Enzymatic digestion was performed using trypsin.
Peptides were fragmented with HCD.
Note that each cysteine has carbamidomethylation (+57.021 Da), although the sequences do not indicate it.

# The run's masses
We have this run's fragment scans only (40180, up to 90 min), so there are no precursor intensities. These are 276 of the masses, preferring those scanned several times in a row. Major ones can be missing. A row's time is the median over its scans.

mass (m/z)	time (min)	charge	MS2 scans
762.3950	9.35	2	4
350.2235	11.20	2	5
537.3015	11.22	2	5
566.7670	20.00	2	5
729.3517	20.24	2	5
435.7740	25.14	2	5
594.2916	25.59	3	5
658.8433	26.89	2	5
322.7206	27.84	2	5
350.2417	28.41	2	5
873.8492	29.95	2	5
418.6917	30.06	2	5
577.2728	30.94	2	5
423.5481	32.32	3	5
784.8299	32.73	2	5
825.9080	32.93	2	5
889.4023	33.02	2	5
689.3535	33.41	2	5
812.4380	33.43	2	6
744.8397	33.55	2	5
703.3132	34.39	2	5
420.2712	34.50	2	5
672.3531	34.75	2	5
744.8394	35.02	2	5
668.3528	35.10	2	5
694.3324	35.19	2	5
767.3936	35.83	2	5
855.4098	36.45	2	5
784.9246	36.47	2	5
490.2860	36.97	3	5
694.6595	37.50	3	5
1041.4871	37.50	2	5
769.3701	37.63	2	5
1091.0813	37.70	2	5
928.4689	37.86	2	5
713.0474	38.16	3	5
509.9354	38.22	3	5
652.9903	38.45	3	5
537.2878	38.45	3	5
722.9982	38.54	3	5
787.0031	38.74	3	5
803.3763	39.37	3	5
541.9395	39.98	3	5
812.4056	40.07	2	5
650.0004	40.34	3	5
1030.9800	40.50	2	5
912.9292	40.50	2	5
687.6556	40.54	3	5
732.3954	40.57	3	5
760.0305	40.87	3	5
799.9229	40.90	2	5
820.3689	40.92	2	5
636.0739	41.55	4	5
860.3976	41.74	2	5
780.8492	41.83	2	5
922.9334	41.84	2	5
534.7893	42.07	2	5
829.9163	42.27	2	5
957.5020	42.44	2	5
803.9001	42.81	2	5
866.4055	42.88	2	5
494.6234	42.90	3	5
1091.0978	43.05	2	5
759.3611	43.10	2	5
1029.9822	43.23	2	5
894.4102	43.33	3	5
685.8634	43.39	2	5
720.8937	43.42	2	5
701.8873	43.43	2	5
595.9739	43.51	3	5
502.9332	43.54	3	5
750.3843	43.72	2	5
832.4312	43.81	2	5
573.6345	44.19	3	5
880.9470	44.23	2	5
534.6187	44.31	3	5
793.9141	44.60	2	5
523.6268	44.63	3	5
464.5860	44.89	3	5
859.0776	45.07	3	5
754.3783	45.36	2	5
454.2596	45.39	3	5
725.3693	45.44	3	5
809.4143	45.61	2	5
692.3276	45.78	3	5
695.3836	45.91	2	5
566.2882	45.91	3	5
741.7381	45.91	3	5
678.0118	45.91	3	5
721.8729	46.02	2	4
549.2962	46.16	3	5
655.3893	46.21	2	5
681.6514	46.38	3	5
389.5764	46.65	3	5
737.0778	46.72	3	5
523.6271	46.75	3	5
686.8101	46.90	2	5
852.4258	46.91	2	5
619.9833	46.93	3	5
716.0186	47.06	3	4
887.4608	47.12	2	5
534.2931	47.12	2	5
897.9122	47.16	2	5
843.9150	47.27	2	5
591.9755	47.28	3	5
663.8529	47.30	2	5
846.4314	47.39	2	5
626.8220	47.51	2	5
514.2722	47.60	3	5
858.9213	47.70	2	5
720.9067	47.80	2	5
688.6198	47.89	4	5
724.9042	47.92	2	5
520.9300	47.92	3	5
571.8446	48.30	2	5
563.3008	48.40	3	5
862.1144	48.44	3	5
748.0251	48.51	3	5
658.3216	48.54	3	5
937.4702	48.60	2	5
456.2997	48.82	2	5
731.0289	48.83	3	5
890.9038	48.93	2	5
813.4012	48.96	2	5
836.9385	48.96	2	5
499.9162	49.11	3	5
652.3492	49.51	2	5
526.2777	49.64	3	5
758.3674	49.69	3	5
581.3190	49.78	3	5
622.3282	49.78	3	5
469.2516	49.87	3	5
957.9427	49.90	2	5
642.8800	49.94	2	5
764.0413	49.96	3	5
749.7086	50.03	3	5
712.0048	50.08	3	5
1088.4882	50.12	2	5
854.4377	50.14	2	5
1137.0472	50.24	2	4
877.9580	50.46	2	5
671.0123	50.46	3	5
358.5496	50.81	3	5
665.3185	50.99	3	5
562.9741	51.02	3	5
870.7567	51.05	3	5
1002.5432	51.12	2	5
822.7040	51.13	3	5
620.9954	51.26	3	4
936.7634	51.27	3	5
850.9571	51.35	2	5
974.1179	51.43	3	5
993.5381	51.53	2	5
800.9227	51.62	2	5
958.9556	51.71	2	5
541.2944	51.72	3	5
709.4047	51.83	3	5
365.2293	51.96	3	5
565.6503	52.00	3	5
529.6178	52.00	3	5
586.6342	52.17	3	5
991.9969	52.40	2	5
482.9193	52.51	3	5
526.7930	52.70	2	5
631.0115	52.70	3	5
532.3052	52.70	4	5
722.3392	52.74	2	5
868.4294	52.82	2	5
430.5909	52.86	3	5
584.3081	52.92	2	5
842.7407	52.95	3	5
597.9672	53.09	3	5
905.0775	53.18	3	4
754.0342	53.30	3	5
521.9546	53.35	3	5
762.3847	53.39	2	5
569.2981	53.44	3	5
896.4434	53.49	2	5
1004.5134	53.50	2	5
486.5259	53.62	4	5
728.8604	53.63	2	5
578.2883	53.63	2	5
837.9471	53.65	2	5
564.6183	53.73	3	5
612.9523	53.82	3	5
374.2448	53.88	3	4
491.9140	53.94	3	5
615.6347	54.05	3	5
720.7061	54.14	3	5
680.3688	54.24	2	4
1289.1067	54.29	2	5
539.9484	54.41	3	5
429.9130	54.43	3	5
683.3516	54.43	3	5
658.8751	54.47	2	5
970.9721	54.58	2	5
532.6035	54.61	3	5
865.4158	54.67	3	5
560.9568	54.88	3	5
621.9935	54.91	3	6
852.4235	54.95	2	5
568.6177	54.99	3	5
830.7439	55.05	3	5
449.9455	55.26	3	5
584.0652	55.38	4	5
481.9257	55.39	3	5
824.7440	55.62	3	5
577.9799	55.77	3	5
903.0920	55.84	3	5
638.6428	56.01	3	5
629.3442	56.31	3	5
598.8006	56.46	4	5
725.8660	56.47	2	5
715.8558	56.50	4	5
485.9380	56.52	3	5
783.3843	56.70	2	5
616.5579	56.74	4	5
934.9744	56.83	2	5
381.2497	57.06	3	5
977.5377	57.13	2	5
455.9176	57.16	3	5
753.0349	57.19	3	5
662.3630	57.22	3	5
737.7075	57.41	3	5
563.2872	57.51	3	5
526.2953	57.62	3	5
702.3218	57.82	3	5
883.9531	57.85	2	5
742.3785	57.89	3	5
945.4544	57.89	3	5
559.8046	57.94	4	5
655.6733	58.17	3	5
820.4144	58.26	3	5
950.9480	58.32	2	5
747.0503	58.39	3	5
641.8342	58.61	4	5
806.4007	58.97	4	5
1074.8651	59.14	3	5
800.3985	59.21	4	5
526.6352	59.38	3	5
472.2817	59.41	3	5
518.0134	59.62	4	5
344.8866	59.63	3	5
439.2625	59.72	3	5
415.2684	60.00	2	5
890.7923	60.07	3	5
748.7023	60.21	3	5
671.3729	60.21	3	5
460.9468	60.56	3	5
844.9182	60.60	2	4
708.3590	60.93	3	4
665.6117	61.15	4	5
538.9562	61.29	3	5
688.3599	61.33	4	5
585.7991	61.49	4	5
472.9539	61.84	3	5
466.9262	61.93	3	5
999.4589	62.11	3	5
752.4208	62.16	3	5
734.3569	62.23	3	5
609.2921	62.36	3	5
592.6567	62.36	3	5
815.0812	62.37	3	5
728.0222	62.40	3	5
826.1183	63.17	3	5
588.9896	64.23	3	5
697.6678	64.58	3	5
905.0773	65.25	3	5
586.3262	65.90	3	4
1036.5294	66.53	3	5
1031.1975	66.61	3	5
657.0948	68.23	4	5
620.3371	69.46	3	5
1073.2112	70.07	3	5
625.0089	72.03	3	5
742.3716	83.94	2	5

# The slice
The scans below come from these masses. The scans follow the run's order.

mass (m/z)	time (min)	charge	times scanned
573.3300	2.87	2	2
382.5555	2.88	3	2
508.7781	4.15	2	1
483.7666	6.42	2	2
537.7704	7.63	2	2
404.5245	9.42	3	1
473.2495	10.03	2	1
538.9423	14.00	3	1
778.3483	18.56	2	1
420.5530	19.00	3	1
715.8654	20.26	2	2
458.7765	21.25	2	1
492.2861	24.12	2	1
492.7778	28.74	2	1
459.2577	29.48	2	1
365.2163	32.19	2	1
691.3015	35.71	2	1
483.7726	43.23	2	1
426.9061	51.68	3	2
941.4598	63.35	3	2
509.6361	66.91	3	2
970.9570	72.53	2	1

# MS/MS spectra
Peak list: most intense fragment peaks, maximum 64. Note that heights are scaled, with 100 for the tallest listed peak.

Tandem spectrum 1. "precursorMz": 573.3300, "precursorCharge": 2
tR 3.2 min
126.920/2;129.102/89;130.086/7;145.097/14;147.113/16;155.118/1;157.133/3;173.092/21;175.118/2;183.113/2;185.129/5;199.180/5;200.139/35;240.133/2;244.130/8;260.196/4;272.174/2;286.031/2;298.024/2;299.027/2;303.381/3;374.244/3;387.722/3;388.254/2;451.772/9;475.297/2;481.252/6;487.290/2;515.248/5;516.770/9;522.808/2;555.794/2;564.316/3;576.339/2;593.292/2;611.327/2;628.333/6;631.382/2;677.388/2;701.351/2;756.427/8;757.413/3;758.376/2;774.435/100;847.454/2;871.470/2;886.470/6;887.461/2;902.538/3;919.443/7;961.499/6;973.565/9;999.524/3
Matched peaks:
147.113 y1 +K
260.196 y2 +L
374.244 y3 +N
475.297 y4 +T
576.339 y5 +T
677.388 y6 +T
774.435 y7 +P
387.722 y7²⁺
902.538 y8 +K
451.772 y8²⁺
973.565 y9 +A
487.290 y9²⁺
522.808 y10²⁺ +A
173.092 b2 +TA
244.130 b3 +A
886.470 b9
129.102 y1-H2O
130.086 y1-NH3
756.427 y7-H2O
757.413 y7-NH3
145.097 a2
564.316 precursor-H2O²⁺
200.139 internal AK
515.248 internal PTTTN
628.333 internal PTTTNL
Leading candidate: TAAKPTTTNLK, 0.99

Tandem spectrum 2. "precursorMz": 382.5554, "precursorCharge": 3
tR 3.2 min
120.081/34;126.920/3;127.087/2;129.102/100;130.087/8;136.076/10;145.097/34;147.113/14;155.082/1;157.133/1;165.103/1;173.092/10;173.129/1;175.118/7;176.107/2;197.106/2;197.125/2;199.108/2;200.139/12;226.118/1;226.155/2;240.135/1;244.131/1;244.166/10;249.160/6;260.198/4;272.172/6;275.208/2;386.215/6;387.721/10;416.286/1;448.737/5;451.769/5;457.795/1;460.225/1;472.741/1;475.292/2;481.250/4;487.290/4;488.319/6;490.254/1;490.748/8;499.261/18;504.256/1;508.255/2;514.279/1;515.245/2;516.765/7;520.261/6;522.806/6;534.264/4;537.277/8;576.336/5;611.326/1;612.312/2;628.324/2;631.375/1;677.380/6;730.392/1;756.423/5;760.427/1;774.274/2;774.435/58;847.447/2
The same neutral mass as scan 1, at another charge and at about the same time. Recurring here: scan 1's y4, y5, y6, y7, y7²⁺, y8²⁺, y9²⁺ and y10²⁺.
Matched peaks:
147.113 y1 +K
260.198 y2 +L
475.292 y4 +TN
576.336 y5 +T
677.380 y6 +T
774.435 y7 +P
387.721 y7²⁺
451.769 y8²⁺ +K
487.290 y9²⁺ +A
522.806 y10²⁺ +A
173.092 b2 +TA
244.131 b3 +A
129.102 y1-H2O
130.087 y1-NH3
756.423 y7-H2O
155.082 b2-H2O
226.118 b3-H2O
145.097 a2
515.245 internal PTTTN
Leading candidate: TAAKPTTTNLK, 0.99

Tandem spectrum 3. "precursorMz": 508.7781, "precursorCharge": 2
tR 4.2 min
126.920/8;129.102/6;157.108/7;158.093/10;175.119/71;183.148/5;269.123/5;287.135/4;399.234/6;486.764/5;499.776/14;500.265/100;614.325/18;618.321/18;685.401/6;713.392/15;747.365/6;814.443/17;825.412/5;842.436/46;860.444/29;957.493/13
Matched peaks:
175.119 y1 +R
618.321 y5
747.365 y6 +E
860.444 y7 +L
399.234 b3 +RLE
614.325 b5 +TN
713.392 b6 +V
842.436 b7 +E
157.108 y1-H2O
158.093 y1-NH3
287.135 y2-NH3
825.412 b7-NH3
685.401 a6
814.443 a7
499.776 precursor-H2O²⁺
500.265 precursor-NH3²⁺
Leading candidate: RLETNVER, 0.95

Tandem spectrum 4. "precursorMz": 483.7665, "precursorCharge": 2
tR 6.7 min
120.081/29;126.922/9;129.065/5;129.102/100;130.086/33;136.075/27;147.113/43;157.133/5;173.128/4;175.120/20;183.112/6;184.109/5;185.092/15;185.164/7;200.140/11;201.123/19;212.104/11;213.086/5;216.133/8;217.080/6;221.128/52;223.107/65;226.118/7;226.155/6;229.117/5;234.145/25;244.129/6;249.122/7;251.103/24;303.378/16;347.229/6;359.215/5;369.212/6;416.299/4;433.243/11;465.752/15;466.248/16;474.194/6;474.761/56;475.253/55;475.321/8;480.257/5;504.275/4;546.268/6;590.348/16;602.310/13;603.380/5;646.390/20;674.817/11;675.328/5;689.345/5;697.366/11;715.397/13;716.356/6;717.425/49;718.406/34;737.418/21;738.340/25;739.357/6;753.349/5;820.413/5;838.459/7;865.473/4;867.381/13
Matched peaks:
147.113 y1 +K
234.145 y2 +S
347.229 y3 +I
475.321 y4 +K
590.348 y5 +D
737.418 y6 +F
369.212 y6²⁺
838.459 y7 +T
820.413 b7
129.102 y1-H2O
130.086 y1-NH3
216.133 y2-H2O
212.104 b2-H2O
213.086 b2-NH3
474.194 b4-H2O
716.356 b6-NH3
474.761 precursor-H2O²⁺
475.253 precursor-NH3²⁺
120.081 imm(F)
Leading candidate: QTFDKISK, 0.99

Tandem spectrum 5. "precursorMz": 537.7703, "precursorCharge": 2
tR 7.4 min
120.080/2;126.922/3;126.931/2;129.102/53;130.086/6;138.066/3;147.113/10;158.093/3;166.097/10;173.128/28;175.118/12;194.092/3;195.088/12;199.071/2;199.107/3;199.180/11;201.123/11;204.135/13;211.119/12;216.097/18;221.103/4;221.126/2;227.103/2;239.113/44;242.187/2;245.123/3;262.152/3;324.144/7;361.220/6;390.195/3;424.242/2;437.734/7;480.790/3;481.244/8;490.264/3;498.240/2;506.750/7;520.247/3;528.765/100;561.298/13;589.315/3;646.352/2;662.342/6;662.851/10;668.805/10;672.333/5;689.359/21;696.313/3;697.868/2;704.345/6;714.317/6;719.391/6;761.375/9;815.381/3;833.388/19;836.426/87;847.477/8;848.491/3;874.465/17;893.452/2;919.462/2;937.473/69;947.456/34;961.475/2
Matched peaks:
175.118 y1 +R
262.152 y2 +S
361.220 y3 +V
490.264 y4 +E
561.298 y5 +A
689.359 y6 +Q
836.426 y7 +F
937.473 y8 +T
239.113 b2 +HT
714.317 b6
158.093 y1-NH3
245.123 y2-NH3
672.333 y6-NH3
919.462 y8-H2O
221.103 b2-H2O
696.313 b6-H2O
211.119 a2
528.765 precursor-H2O²⁺
120.080 imm(F)
Leading candidate: HTFQAEVSR, 0.99

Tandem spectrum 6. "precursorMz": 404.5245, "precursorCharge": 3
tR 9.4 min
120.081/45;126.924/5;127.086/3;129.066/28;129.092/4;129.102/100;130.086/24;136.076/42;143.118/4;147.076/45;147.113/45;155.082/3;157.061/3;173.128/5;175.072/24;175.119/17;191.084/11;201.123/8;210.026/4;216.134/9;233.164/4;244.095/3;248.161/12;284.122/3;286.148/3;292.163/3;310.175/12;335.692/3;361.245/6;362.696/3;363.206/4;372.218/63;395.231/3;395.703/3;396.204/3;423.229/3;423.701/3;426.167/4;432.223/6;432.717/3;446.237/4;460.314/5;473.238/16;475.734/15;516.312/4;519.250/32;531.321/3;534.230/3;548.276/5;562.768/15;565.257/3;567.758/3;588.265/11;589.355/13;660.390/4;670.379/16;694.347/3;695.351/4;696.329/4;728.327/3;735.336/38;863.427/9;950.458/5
Matched peaks:
147.113 y1 +K
310.175 y2 +Y
473.238 y3 +Y
588.265 y4 +D
735.336 y5 +F
863.427 y6 +K
432.223 y6²⁺
950.458 y7 +S
475.734 y7²⁺
519.250 y8²⁺ +S
562.768 y9²⁺ +S
175.072 b2 +SS
129.102 y1-H2O
130.086 y1-NH3
292.163 y2-H2O
423.701 y6-NH3²⁺
157.061 b2-H2O
244.095 b3-H2O
147.076 a2
216.134 internal SK
426.167 internal FDY
120.081 imm(F)
136.076 imm(Y)
Leading candidate: SSSSKFDYYK, 0.99

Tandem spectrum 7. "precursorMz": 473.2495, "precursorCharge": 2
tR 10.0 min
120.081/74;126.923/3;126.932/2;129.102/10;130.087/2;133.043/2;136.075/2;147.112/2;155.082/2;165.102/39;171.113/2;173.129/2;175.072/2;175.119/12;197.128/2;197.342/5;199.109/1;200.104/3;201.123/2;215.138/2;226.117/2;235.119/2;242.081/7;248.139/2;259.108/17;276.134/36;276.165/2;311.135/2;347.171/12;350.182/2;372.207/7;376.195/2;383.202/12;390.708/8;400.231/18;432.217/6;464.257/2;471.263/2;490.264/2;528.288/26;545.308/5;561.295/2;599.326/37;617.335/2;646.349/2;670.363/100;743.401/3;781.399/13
Matched peaks:
175.119 y1 +R
400.231 y4 +PGA
471.263 y5 +A
528.288 y6 +G
599.326 y7 +A
670.363 y8 +A
276.134 b2 +FQ
347.171 b3 +A
383.202 y4-NH3
781.399 y9-NH3
259.108 b2-NH3
248.139 a2
155.082 internal PG
200.104 internal QA
226.117 internal GAP
120.081 imm(F)
Leading candidate: FQAAGAPGAR, 0.99

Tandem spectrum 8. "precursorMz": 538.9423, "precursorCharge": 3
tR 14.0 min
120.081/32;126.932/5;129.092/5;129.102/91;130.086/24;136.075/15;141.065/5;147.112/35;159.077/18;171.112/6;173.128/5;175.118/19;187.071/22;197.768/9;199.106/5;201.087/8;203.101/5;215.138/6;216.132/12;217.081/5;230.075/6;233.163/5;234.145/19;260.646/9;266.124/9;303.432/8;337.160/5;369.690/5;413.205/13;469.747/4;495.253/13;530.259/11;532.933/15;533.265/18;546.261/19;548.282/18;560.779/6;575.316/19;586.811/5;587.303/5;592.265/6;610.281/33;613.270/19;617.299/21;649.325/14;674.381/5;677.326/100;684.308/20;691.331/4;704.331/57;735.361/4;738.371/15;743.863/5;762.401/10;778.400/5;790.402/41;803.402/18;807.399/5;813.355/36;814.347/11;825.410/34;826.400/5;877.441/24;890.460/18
Matched peaks:
147.112 y1 +K
234.145 y2 +S
495.253 y4 +NF
610.281 y5 +D
738.371 y6 +K
369.690 y6²⁺
825.410 y7 +S
413.205 y7²⁺
469.747 y8²⁺ +L
548.282 b4
677.326 b5 +E
790.402 b6 +L
877.441 b7 +S
560.779 b9²⁺ +KD
691.331 b11²⁺ +NF
129.102 y1-H2O
130.086 y1-NH3
216.132 y2-H2O
592.265 y5-H2O
807.399 y7-H2O
120.081 b2-NH3²⁺
530.259 b4-H2O
649.325 a5
532.933 precursor-H2O³⁺
533.265 precursor-NH3³⁺
230.075 internal DN
136.075 imm(Y)
Leading candidate: VREYELSKDNFSK, 0.99
Probable second peptide in the scan: HQAFEAEVSANQER (3+), giving y1 175.118, b2 266.124, b3 337.160, y4 546.261, b5 613.270, y5 617.299, b6 684.308, y6 704.331

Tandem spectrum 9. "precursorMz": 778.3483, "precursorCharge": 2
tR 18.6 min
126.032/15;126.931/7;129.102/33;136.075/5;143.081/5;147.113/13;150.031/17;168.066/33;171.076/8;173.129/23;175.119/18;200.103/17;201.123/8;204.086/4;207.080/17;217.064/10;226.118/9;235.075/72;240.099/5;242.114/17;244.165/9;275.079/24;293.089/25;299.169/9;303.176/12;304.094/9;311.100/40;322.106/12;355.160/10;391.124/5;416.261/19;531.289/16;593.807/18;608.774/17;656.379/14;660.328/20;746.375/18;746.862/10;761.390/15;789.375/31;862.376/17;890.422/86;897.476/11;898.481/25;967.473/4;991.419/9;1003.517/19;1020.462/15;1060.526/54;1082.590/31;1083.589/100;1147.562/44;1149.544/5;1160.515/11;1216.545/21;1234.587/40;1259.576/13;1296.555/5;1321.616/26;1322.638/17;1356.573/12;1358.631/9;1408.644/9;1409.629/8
Matched peaks:
175.119 y1 +R
303.176 y2 +Q
416.261 y3 +L
531.289 y4 +D
660.328 y5 +E
789.375 y6 +E
890.422 y7 +T
1003.517 y8 +L
1060.526 y9 +G
1147.562 y10 +S
1234.587 y11 +S
1321.616 y12 +S
1408.644 y13 +S
235.075 b2 +M[Oxidation]S
322.106 b3 +S
171.076 b2-CH4SO
217.064 b2-H2O
304.094 b3-H2O
391.124 b4-H2O
207.080 a2
Leading candidate: M[Oxidation]SSSSGLTEEDLQR, 0.99

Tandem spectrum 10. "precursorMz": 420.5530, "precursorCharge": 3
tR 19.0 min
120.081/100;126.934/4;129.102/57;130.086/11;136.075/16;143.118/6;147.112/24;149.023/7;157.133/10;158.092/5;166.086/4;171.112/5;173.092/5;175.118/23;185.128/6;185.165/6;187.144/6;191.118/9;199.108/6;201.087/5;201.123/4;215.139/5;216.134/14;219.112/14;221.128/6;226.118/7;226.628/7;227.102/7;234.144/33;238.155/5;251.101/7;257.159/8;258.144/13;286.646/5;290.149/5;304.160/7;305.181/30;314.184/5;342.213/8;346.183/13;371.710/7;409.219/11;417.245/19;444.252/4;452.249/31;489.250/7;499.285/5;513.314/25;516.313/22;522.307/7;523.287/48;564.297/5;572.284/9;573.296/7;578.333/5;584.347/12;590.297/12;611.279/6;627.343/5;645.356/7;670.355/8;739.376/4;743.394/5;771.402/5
Matched peaks:
147.112 y1 +K
234.144 y2 +S
305.181 y3 +A
452.249 y4 +F
226.628 y4²⁺
523.287 y5 +A
670.355 y6 +F
771.402 y7 +T
342.213 b3 +NKV
489.250 b4 +M[Oxidation]
590.297 b5 +T
129.102 y1-H2O
130.086 y1-NH3
216.134 y2-H2O
564.297 y10-H2O²⁺
226.118 b2-NH3
572.284 b5-H2O
286.646 b5-H2O²⁺
191.118 internal FA-CO
219.112 internal FA
290.149 internal AFA
120.081 imm(F)
Leading candidate: NKVM[Oxidation]TFAFASK, 0.99

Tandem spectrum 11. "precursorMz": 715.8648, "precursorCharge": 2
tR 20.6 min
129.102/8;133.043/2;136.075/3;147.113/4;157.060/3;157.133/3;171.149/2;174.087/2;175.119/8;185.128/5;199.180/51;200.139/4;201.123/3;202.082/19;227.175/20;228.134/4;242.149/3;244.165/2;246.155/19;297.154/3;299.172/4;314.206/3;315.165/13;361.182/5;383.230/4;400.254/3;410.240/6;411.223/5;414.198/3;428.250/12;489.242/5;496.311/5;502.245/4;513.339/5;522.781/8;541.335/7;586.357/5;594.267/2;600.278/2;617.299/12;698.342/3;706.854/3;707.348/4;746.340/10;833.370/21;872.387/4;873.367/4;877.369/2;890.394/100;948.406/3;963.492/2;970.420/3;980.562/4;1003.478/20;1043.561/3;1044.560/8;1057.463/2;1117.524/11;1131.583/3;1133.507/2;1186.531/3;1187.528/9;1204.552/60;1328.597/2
Matched peaks:
175.119 y1 +R
246.155 y2 +A
361.182 y3 +D
489.242 y4 +Q
617.299 y5 +Q
746.340 y6 +E
833.370 y7 +S
890.394 y8 +G
1003.478 y9 +L
502.245 y9²⁺
1117.524 y10 +N
1204.552 y11 +S
227.175 b2 +LI
314.206 b3 +S
428.250 b4 +N
541.335 b5 +L
600.278 y5-NH3
872.387 y8-H2O
873.367 y8-NH3
1186.531 y11-H2O
1187.528 y11-NH3
594.267 y11-NH3²⁺
410.240 b4-H2O
411.223 b4-NH3
199.180 a2
400.254 a4
513.339 a5
706.854 precursor-H2O²⁺
707.348 precursor-NH3²⁺
174.087 internal SN-CO
200.139 internal NL-CO
201.123 internal IS
202.082 internal SN
228.134 internal NL
297.154 internal ISN-H2O
315.165 internal ISN
Leading candidate: LISNLGSEQQDAR, 0.99

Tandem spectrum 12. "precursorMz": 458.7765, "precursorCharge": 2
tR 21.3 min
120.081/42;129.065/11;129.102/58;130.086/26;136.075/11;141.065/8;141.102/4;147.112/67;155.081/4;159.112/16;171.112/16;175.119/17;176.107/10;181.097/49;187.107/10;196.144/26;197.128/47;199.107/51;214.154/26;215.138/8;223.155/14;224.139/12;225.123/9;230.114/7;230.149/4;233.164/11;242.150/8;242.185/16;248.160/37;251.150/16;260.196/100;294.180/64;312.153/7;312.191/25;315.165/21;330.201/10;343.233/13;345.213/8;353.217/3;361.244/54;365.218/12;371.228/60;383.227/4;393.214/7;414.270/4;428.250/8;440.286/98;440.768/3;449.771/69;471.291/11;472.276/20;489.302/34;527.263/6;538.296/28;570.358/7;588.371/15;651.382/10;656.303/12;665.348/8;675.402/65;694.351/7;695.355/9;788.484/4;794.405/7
Matched peaks:
147.112 y1 +K
248.160 y2 +T
361.244 y3 +I
489.302 y4 +Q
588.371 y5 +V
675.402 y6 +S
788.484 y7 +L
242.150 b2 +QL
428.250 b4 +SV
129.102 y1-H2O
130.086 y1-NH3
230.149 y2-H2O
343.233 y3-H2O
471.291 y4-H2O
472.276 y4-NH3
570.358 y5-H2O
224.139 b2-H2O
225.123 b2-NH3
312.153 b3-NH3
538.296 b5-H2O
651.382 b6-H2O
214.154 a2
449.771 precursor-H2O²⁺
315.165 internal SVQ
Leading candidate: QLSVQITK, 0.99

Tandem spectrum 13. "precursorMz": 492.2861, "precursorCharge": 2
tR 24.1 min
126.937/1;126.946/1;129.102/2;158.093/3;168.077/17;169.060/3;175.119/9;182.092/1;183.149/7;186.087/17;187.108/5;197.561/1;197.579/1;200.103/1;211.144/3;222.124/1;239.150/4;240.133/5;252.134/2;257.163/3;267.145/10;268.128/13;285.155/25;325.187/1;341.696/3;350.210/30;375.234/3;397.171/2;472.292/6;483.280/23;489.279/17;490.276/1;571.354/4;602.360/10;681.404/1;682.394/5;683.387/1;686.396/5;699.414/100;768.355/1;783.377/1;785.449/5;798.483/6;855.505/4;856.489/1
Matched peaks:
175.119 y1 +R
375.234 y3 +SL
489.279 y4 +N
602.360 y5 +L
699.414 y6 +P
350.210 y6²⁺
798.483 y7 +V
855.505 y8 +G
186.087 b2 +QG
285.155 b3 +V
681.404 y6-H2O
682.394 y6-NH3
341.696 y6-NH3²⁺
168.077 b2-H2O
169.060 b2-NH3
267.145 b3-H2O
268.128 b3-NH3
158.093 a2
257.163 a3
483.280 precursor-H2O²⁺
183.149 internal PL-CO
211.144 internal PL
325.187 internal PLN
Leading candidate: QGVPLNSLR, 0.99

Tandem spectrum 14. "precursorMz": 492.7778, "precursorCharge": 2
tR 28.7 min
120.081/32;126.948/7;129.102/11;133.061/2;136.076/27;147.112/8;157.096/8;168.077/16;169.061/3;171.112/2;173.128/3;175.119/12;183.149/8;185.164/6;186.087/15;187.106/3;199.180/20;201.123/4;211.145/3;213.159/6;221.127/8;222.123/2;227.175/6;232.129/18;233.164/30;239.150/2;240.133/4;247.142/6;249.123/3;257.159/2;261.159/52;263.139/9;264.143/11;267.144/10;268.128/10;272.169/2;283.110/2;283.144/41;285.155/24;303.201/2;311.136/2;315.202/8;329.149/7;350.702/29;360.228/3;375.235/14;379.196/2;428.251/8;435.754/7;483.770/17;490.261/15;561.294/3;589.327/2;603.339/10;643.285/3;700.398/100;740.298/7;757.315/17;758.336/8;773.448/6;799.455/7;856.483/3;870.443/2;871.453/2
Relative to scan 13, this peptide measures about 0.98 Da heavier. The peaks in common include that scan's b2, b3, y1 and y3. Shifted by that mass, divided by the ion's charge: scan 13's y4 to 490.261, y5 to 603.339, y6 to 700.398, y6²⁺ to 350.702, y8 to 856.483.
Matched peaks:
175.119 y1 +R
375.235 y3 +SL
490.261 y4 +N[Deamidated]
603.339 y5 +L
700.398 y6 +P
350.702 y6²⁺
856.483 y8 +GV
186.087 b2 +QG
285.155 b3 +V
168.077 b2-H2O
169.061 b2-NH3
267.144 b3-H2O
268.128 b3-NH3
257.159 a3
483.770 precursor-H2O²⁺
Leading candidate: QGVPLN[Deamidated]SLR, 0.99

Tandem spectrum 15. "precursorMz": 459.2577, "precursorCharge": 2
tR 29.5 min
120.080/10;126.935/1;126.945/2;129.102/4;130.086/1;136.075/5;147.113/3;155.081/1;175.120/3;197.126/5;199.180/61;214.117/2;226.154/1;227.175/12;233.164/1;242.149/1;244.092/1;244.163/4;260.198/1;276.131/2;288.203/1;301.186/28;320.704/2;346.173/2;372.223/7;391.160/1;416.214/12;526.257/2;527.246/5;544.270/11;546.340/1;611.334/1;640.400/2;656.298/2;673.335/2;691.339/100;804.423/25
Matched peaks:
147.113 y1 +K
244.163 y2 +P
301.186 y3 +G
416.214 y4 +D
544.270 y5 +Q
691.339 y6 +F
346.173 y6²⁺
804.423 y7 +L
227.175 b2 +LL
129.102 y1-H2O
130.086 y1-NH3
226.154 y2-H2O
526.257 y5-H2O
527.246 y5-NH3
199.180 a2
155.081 internal GP
244.092 internal QD
276.131 internal FQ
391.160 internal FQD
120.080 imm(F)
Leading candidate: LLFQDGPK, 0.99

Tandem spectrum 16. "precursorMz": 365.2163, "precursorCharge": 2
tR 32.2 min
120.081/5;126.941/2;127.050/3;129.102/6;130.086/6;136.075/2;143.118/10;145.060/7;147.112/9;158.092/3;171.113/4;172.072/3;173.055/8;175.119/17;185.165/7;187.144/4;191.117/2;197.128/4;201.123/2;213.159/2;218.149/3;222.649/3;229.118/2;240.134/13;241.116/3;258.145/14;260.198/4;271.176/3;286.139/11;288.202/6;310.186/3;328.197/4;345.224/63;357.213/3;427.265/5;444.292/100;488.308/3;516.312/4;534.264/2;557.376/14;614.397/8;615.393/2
Matched peaks:
175.119 y1 +R
288.202 y2 +I
345.224 y3 +G
444.292 y4 +V
222.649 y4²⁺
557.376 y5 +I
173.055 b2 +GD
286.139 b3 +I
158.092 y1-NH3
271.176 y2-NH3
328.197 y3-NH3
427.265 y4-NH3
145.060 a2
258.145 a3
143.118 internal GI-CO
171.113 internal GI
185.165 internal IV-CO
201.123 internal DI-CO
213.159 internal IV
229.118 internal DI
Leading candidate: GDIVGIR, 0.40; GDLVGLR, 0.40
Leucine and isoleucine cannot be told apart here.

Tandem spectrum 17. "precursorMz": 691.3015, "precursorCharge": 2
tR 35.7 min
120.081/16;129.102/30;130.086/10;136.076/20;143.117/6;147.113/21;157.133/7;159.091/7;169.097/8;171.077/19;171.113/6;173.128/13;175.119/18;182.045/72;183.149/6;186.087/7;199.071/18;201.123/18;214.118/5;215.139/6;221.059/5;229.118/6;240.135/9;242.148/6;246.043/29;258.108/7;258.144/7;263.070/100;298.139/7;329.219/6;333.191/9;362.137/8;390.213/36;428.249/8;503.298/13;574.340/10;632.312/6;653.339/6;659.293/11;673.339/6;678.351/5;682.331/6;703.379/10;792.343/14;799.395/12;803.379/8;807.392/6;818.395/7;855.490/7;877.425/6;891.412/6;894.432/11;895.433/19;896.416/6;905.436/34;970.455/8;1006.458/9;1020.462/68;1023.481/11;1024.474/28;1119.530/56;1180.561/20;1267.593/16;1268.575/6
Matched peaks:
147.113 y1 +K
333.191 y2 +W
390.213 y3 +G
503.298 y4 +L
574.340 y5 +A
703.379 y6 +E
818.395 y7 +D
905.436 y8 +S
1020.462 y9 +D
1119.530 y10 +V
263.070 b2 +DM[Oxidation]
362.137 b3 +V
129.102 y1-H2O
130.086 y1-NH3
199.071 b2-CH4SO
298.139 b3-CH4SO
242.148 internal ALG
159.091 imm(W)
Leading candidate: DM[Oxidation]VDSDEALGWK, 0.99

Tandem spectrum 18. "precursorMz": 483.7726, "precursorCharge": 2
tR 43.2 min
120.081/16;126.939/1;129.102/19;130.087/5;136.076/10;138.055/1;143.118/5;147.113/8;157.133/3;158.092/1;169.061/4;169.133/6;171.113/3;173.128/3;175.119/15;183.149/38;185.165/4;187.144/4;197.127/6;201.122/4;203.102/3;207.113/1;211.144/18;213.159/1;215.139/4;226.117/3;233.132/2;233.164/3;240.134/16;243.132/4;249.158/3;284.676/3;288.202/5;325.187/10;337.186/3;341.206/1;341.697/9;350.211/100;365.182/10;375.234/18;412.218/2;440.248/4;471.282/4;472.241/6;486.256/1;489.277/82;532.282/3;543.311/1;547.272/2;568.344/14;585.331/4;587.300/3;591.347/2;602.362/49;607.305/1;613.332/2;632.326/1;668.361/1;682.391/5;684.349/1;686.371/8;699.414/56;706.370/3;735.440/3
Relative to scan 13, this peptide measures about 17.03 Da lighter. The peaks in common include scan 13's y1, y3, y4, y5, y6 and y6²⁺. Moved by the same mass: scan 13's b2 to 169.061.
Matched peaks:
175.119 y1 +R
288.202 y2 +L
375.234 y3 +S
489.277 y4 +N
602.362 y5 +L
699.414 y6 +P
350.211 y6²⁺
169.061 b2 +[Gln->pyro-Glu]-QG
365.182 b4 +VP
158.092 y1-NH3
585.331 y5-NH3
682.391 y6-NH3
341.206 y6-H2O²⁺
341.697 y6-NH3²⁺
240.134 a3
337.186 a4
169.133 internal VP-CO
173.128 internal SL-CO
183.149 internal PL-CO
197.127 internal VP
201.122 internal SL
211.144 internal PL
325.187 internal PLN
412.218 internal PLNS
Leading candidate: [Gln->pyro-Glu]-QGVPLNSLR, 0.99

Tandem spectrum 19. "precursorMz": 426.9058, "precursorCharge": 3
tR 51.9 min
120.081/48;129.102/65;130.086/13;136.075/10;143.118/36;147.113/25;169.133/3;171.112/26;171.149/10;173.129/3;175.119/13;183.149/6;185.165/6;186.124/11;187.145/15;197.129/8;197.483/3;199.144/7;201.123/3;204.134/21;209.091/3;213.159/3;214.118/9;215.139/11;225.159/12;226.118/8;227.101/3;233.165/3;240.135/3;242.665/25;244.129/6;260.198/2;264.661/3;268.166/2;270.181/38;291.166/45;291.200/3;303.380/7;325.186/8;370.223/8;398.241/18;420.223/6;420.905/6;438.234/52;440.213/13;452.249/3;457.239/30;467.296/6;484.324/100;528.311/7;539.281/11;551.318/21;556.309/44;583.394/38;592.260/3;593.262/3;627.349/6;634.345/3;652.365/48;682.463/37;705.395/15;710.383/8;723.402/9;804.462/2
Matched peaks:
147.113 y1 +K
204.134 y2 +G
291.166 y3 +S
438.234 y4 +F
551.318 y5 +L
652.365 y6 +T
723.402 y7 +A
244.129 b2 +DK
457.239 b4 +VN
556.309 b5 +V
627.349 b6 +A
129.102 y1-H2O
130.086 y1-NH3
186.124 y2-H2O
420.223 y4-H2O
705.395 y7-H2O
804.462 y8-H2O
226.118 b2-H2O
227.101 b2-NH3
325.186 b3-H2O
440.213 b4-NH3
539.281 b5-NH3
710.383 b7-H2O
528.311 a5
420.905 precursor-H2O³⁺
143.118 internal VA-CO
171.112 internal VA
187.145 internal TL-CO
197.129 internal TL-H2O
214.118 internal VN
215.139 internal TL
120.081 imm(F)
Leading candidate: DKVNVATLFSGK, 0.99

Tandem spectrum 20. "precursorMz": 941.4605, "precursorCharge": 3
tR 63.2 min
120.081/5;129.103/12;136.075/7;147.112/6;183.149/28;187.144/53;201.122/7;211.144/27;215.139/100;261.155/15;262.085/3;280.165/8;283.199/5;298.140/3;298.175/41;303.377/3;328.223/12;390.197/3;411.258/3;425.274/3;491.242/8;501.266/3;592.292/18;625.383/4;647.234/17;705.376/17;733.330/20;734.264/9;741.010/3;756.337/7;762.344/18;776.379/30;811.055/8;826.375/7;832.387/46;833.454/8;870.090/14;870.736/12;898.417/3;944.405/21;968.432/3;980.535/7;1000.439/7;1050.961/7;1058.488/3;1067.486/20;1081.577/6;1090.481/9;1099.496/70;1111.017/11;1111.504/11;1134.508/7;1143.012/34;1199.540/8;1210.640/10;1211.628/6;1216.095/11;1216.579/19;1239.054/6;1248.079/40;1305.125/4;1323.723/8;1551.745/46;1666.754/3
Matched peaks:
147.112 y1 +K
261.155 y3 +GG
390.197 y4 +E
491.242 y5 +T
592.292 y6 +T
705.376 y7 +L
980.535 y9 +FK
1081.577 y10 +T
1210.640 y11 +E
1551.745 y14 +PED
776.379 y14²⁺
1666.754 y15 +D
898.417 y16²⁺ +E
1000.439 y18²⁺ +GM[Oxidation]
1050.961 y19²⁺ +T
1099.496 y20²⁺ +P
1143.012 y21²⁺ +S
1199.540 y22²⁺ +L
1248.079 y23²⁺ +P
832.387 y23³⁺
215.139 b2 +TL
328.223 b3 +L
425.274 b4 +P
625.383 b6 +LS
129.103 y1-H2O
1067.486 y20-CH4SO²⁺
1090.481 y20-H2O²⁺
1134.508 y21-NH3²⁺
1239.054 y23-H2O²⁺
187.144 a2
183.149 internal LP-CO
201.122 internal LS
211.144 internal LP
280.165 internal PLS-H2O
298.175 internal PLS
411.258 internal LPLS
647.234 internal PTGM[Oxidation]ED
120.081 imm(F)
Leading candidate: TLLPLSPTGM[Oxidation]EDPEDETFKLTTEGGK, 0.99

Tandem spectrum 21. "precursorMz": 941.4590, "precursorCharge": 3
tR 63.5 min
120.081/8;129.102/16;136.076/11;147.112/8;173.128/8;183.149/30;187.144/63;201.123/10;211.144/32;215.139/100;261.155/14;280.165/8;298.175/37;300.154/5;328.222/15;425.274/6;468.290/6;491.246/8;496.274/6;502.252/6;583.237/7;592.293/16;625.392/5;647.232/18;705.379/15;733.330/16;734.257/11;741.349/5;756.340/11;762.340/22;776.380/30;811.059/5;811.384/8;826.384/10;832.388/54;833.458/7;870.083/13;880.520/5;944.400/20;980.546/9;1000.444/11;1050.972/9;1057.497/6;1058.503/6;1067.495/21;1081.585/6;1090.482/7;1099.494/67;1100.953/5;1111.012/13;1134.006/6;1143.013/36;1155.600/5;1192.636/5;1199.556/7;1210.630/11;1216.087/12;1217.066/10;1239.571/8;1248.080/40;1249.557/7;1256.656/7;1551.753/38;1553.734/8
Same precursor as scan 20 and at about the same time. Recurring here: scan 20's y14²⁺, y18²⁺, y19²⁺, y20²⁺, y21²⁺, y22²⁺, y23²⁺ and y23³⁺.
Matched peaks:
147.112 y1 +K
261.155 y3 +GG
491.246 y5 +TE
592.293 y6 +T
705.379 y7 +L
980.546 y9 +FK
1081.585 y10 +T
1210.630 y11 +E
1551.753 y14 +PED
776.380 y14²⁺
1000.444 y18²⁺
1050.972 y19²⁺ +T
1099.494 y20²⁺ +P
1143.013 y21²⁺ +S
1199.556 y22²⁺ +L
1248.080 y23²⁺ +P
832.388 y23³⁺
870.083 y24³⁺ +L
215.139 b2 +TL
328.222 b3 +L
425.274 b4 +P
625.392 b6 +LS
880.520 b9 +PTG
129.102 y1-H2O
1192.636 y11-H2O
1067.495 y20-CH4SO²⁺
1090.482 y20-H2O²⁺
1111.012 y21-CH4SO²⁺
1134.006 y21-H2O²⁺
1216.087 y23-CH4SO²⁺
1239.571 y23-NH3²⁺
187.144 a2
173.128 internal LS-CO
183.149 internal LP-CO
201.123 internal LS
211.144 internal LP
280.165 internal PLS-H2O
298.175 internal PLS
496.274 internal PLSPT
647.232 internal PTGM[Oxidation]ED
120.081 imm(F)
Leading candidate: TLLPLSPTGM[Oxidation]EDPEDETFKLTTEGGK, 0.99

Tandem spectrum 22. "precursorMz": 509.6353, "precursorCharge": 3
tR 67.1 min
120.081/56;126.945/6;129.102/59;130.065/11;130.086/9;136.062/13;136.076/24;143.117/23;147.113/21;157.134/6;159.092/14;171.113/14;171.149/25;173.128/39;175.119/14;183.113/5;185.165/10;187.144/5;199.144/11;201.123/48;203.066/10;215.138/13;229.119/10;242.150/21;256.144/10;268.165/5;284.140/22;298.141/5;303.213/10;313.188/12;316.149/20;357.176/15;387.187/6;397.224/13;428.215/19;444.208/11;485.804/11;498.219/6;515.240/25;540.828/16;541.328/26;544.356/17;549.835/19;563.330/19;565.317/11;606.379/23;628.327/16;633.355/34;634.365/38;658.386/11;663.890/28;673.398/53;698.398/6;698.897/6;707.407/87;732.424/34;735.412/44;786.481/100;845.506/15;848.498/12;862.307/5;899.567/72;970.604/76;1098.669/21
Matched peaks:
147.113 y1 +K
303.213 y2 +R
544.356 y4 +QL
673.398 y5 +E
786.481 y6 +I
899.567 y7 +I
970.604 y8 +A
485.804 y8²⁺
1098.669 y9 +Q
549.835 y9²⁺
606.379 y10²⁺ +L
663.890 y11²⁺ +D
707.407 y12²⁺ +S
201.123 b2 +IS
316.149 b3 +D
628.327 b6 +LQA
129.102 y1-H2O
130.086 y1-NH3
540.828 y9-H2O²⁺
698.398 y12-H2O²⁺
698.897 y12-NH3²⁺
183.113 b2-H2O
298.141 b3-H2O
173.128 a2
203.066 internal SD
229.119 internal DL
242.150 internal LQ
313.188 internal LQA
357.176 internal DLQ
428.215 internal DLQA
444.208 internal SDLQ
Leading candidate: ISDLQAIIEQLRK, 0.99

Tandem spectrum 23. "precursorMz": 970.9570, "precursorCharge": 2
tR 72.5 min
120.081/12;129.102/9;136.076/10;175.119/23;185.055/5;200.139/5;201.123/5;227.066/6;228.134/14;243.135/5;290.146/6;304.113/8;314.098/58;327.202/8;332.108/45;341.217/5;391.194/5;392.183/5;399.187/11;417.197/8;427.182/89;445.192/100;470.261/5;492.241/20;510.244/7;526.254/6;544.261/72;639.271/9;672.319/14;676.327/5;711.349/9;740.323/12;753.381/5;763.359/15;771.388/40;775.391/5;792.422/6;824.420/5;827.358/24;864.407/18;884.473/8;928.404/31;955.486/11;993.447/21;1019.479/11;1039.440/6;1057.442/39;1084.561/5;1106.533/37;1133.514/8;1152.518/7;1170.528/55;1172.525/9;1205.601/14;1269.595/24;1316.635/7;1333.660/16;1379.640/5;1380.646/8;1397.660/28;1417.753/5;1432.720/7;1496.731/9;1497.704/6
Matched peaks:
175.119 y1 +R
290.146 y2 +D
391.194 y3 +T
492.241 y4 +T
639.271 y5 +M[Oxidation]
740.323 y6 +T
827.358 y7 +S
928.404 y8 +T
1057.442 y9 +E
1170.528 y10 +L
1269.595 y11 +V
1397.660 y12 +Q
1496.731 y13 +V
332.108 b3 +[Acetyl]-SDS
445.192 b4 +L
544.261 b5 +V
672.319 b6 +Q
771.388 b7 +V
884.473 b8 +L
676.327 y6-CH4SO
763.359 y7-CH4SO
864.407 y8-CH4SO
993.447 y9-CH4SO
1039.440 y9-H2O
1106.533 y10-CH4SO
1152.518 y10-H2O
1205.601 y11-CH4SO
1333.660 y12-CH4SO
1379.640 y12-H2O
1432.720 y13-CH4SO
227.066 b2-H2O
314.098 b3-H2O
427.182 b4-H2O
526.254 b5-H2O
753.381 b7-H2O
304.113 a3
417.197 a4
200.139 internal VQ-CO
201.123 internal SL
228.134 internal VQ
243.135 internal LE
327.202 internal VQV
341.217 internal LVQ
470.261 internal QVLE
1380.646 y12-H2O 13C
Leading candidate: [Acetyl]-SDSLVQVLETSTM[Oxidation]TTDR, 0.99

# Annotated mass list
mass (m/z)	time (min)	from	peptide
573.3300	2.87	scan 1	TAAKPTTTNLK
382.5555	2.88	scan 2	TAAKPTTTNLK
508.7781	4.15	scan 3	RLETNVER
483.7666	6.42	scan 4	QTFDKISK
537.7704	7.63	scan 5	HTFQAEVSR
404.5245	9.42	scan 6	SSSSKFDYYK
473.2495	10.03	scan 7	FQAAGAPGAR
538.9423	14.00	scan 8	VREYELSKDNFSK
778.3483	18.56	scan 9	M[Oxidation]SSSSGLTEEDLQR
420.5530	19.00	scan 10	NKVM[Oxidation]TFAFASK
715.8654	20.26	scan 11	LISNLGSEQQDAR
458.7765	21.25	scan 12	QLSVQITK
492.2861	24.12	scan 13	QGVPLNSLR
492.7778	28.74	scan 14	QGVPLN[Deamidated]SLR
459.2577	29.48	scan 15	LLFQDGPK
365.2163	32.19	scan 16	GDIVGIR (only a guess)
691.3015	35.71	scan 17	DM[Oxidation]VDSDEALGWK
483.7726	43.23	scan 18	[Gln->pyro-Glu]-QGVPLNSLR
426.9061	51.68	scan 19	DKVNVATLFSGK
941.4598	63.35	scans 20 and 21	TLLPLSPTGM[Oxidation]EDPEDETFKLTTEGGK
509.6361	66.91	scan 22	ISDLQAIIEQLRK
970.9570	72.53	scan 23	[Acetyl]-SDSLVQVLETSTM[Oxidation]TTDR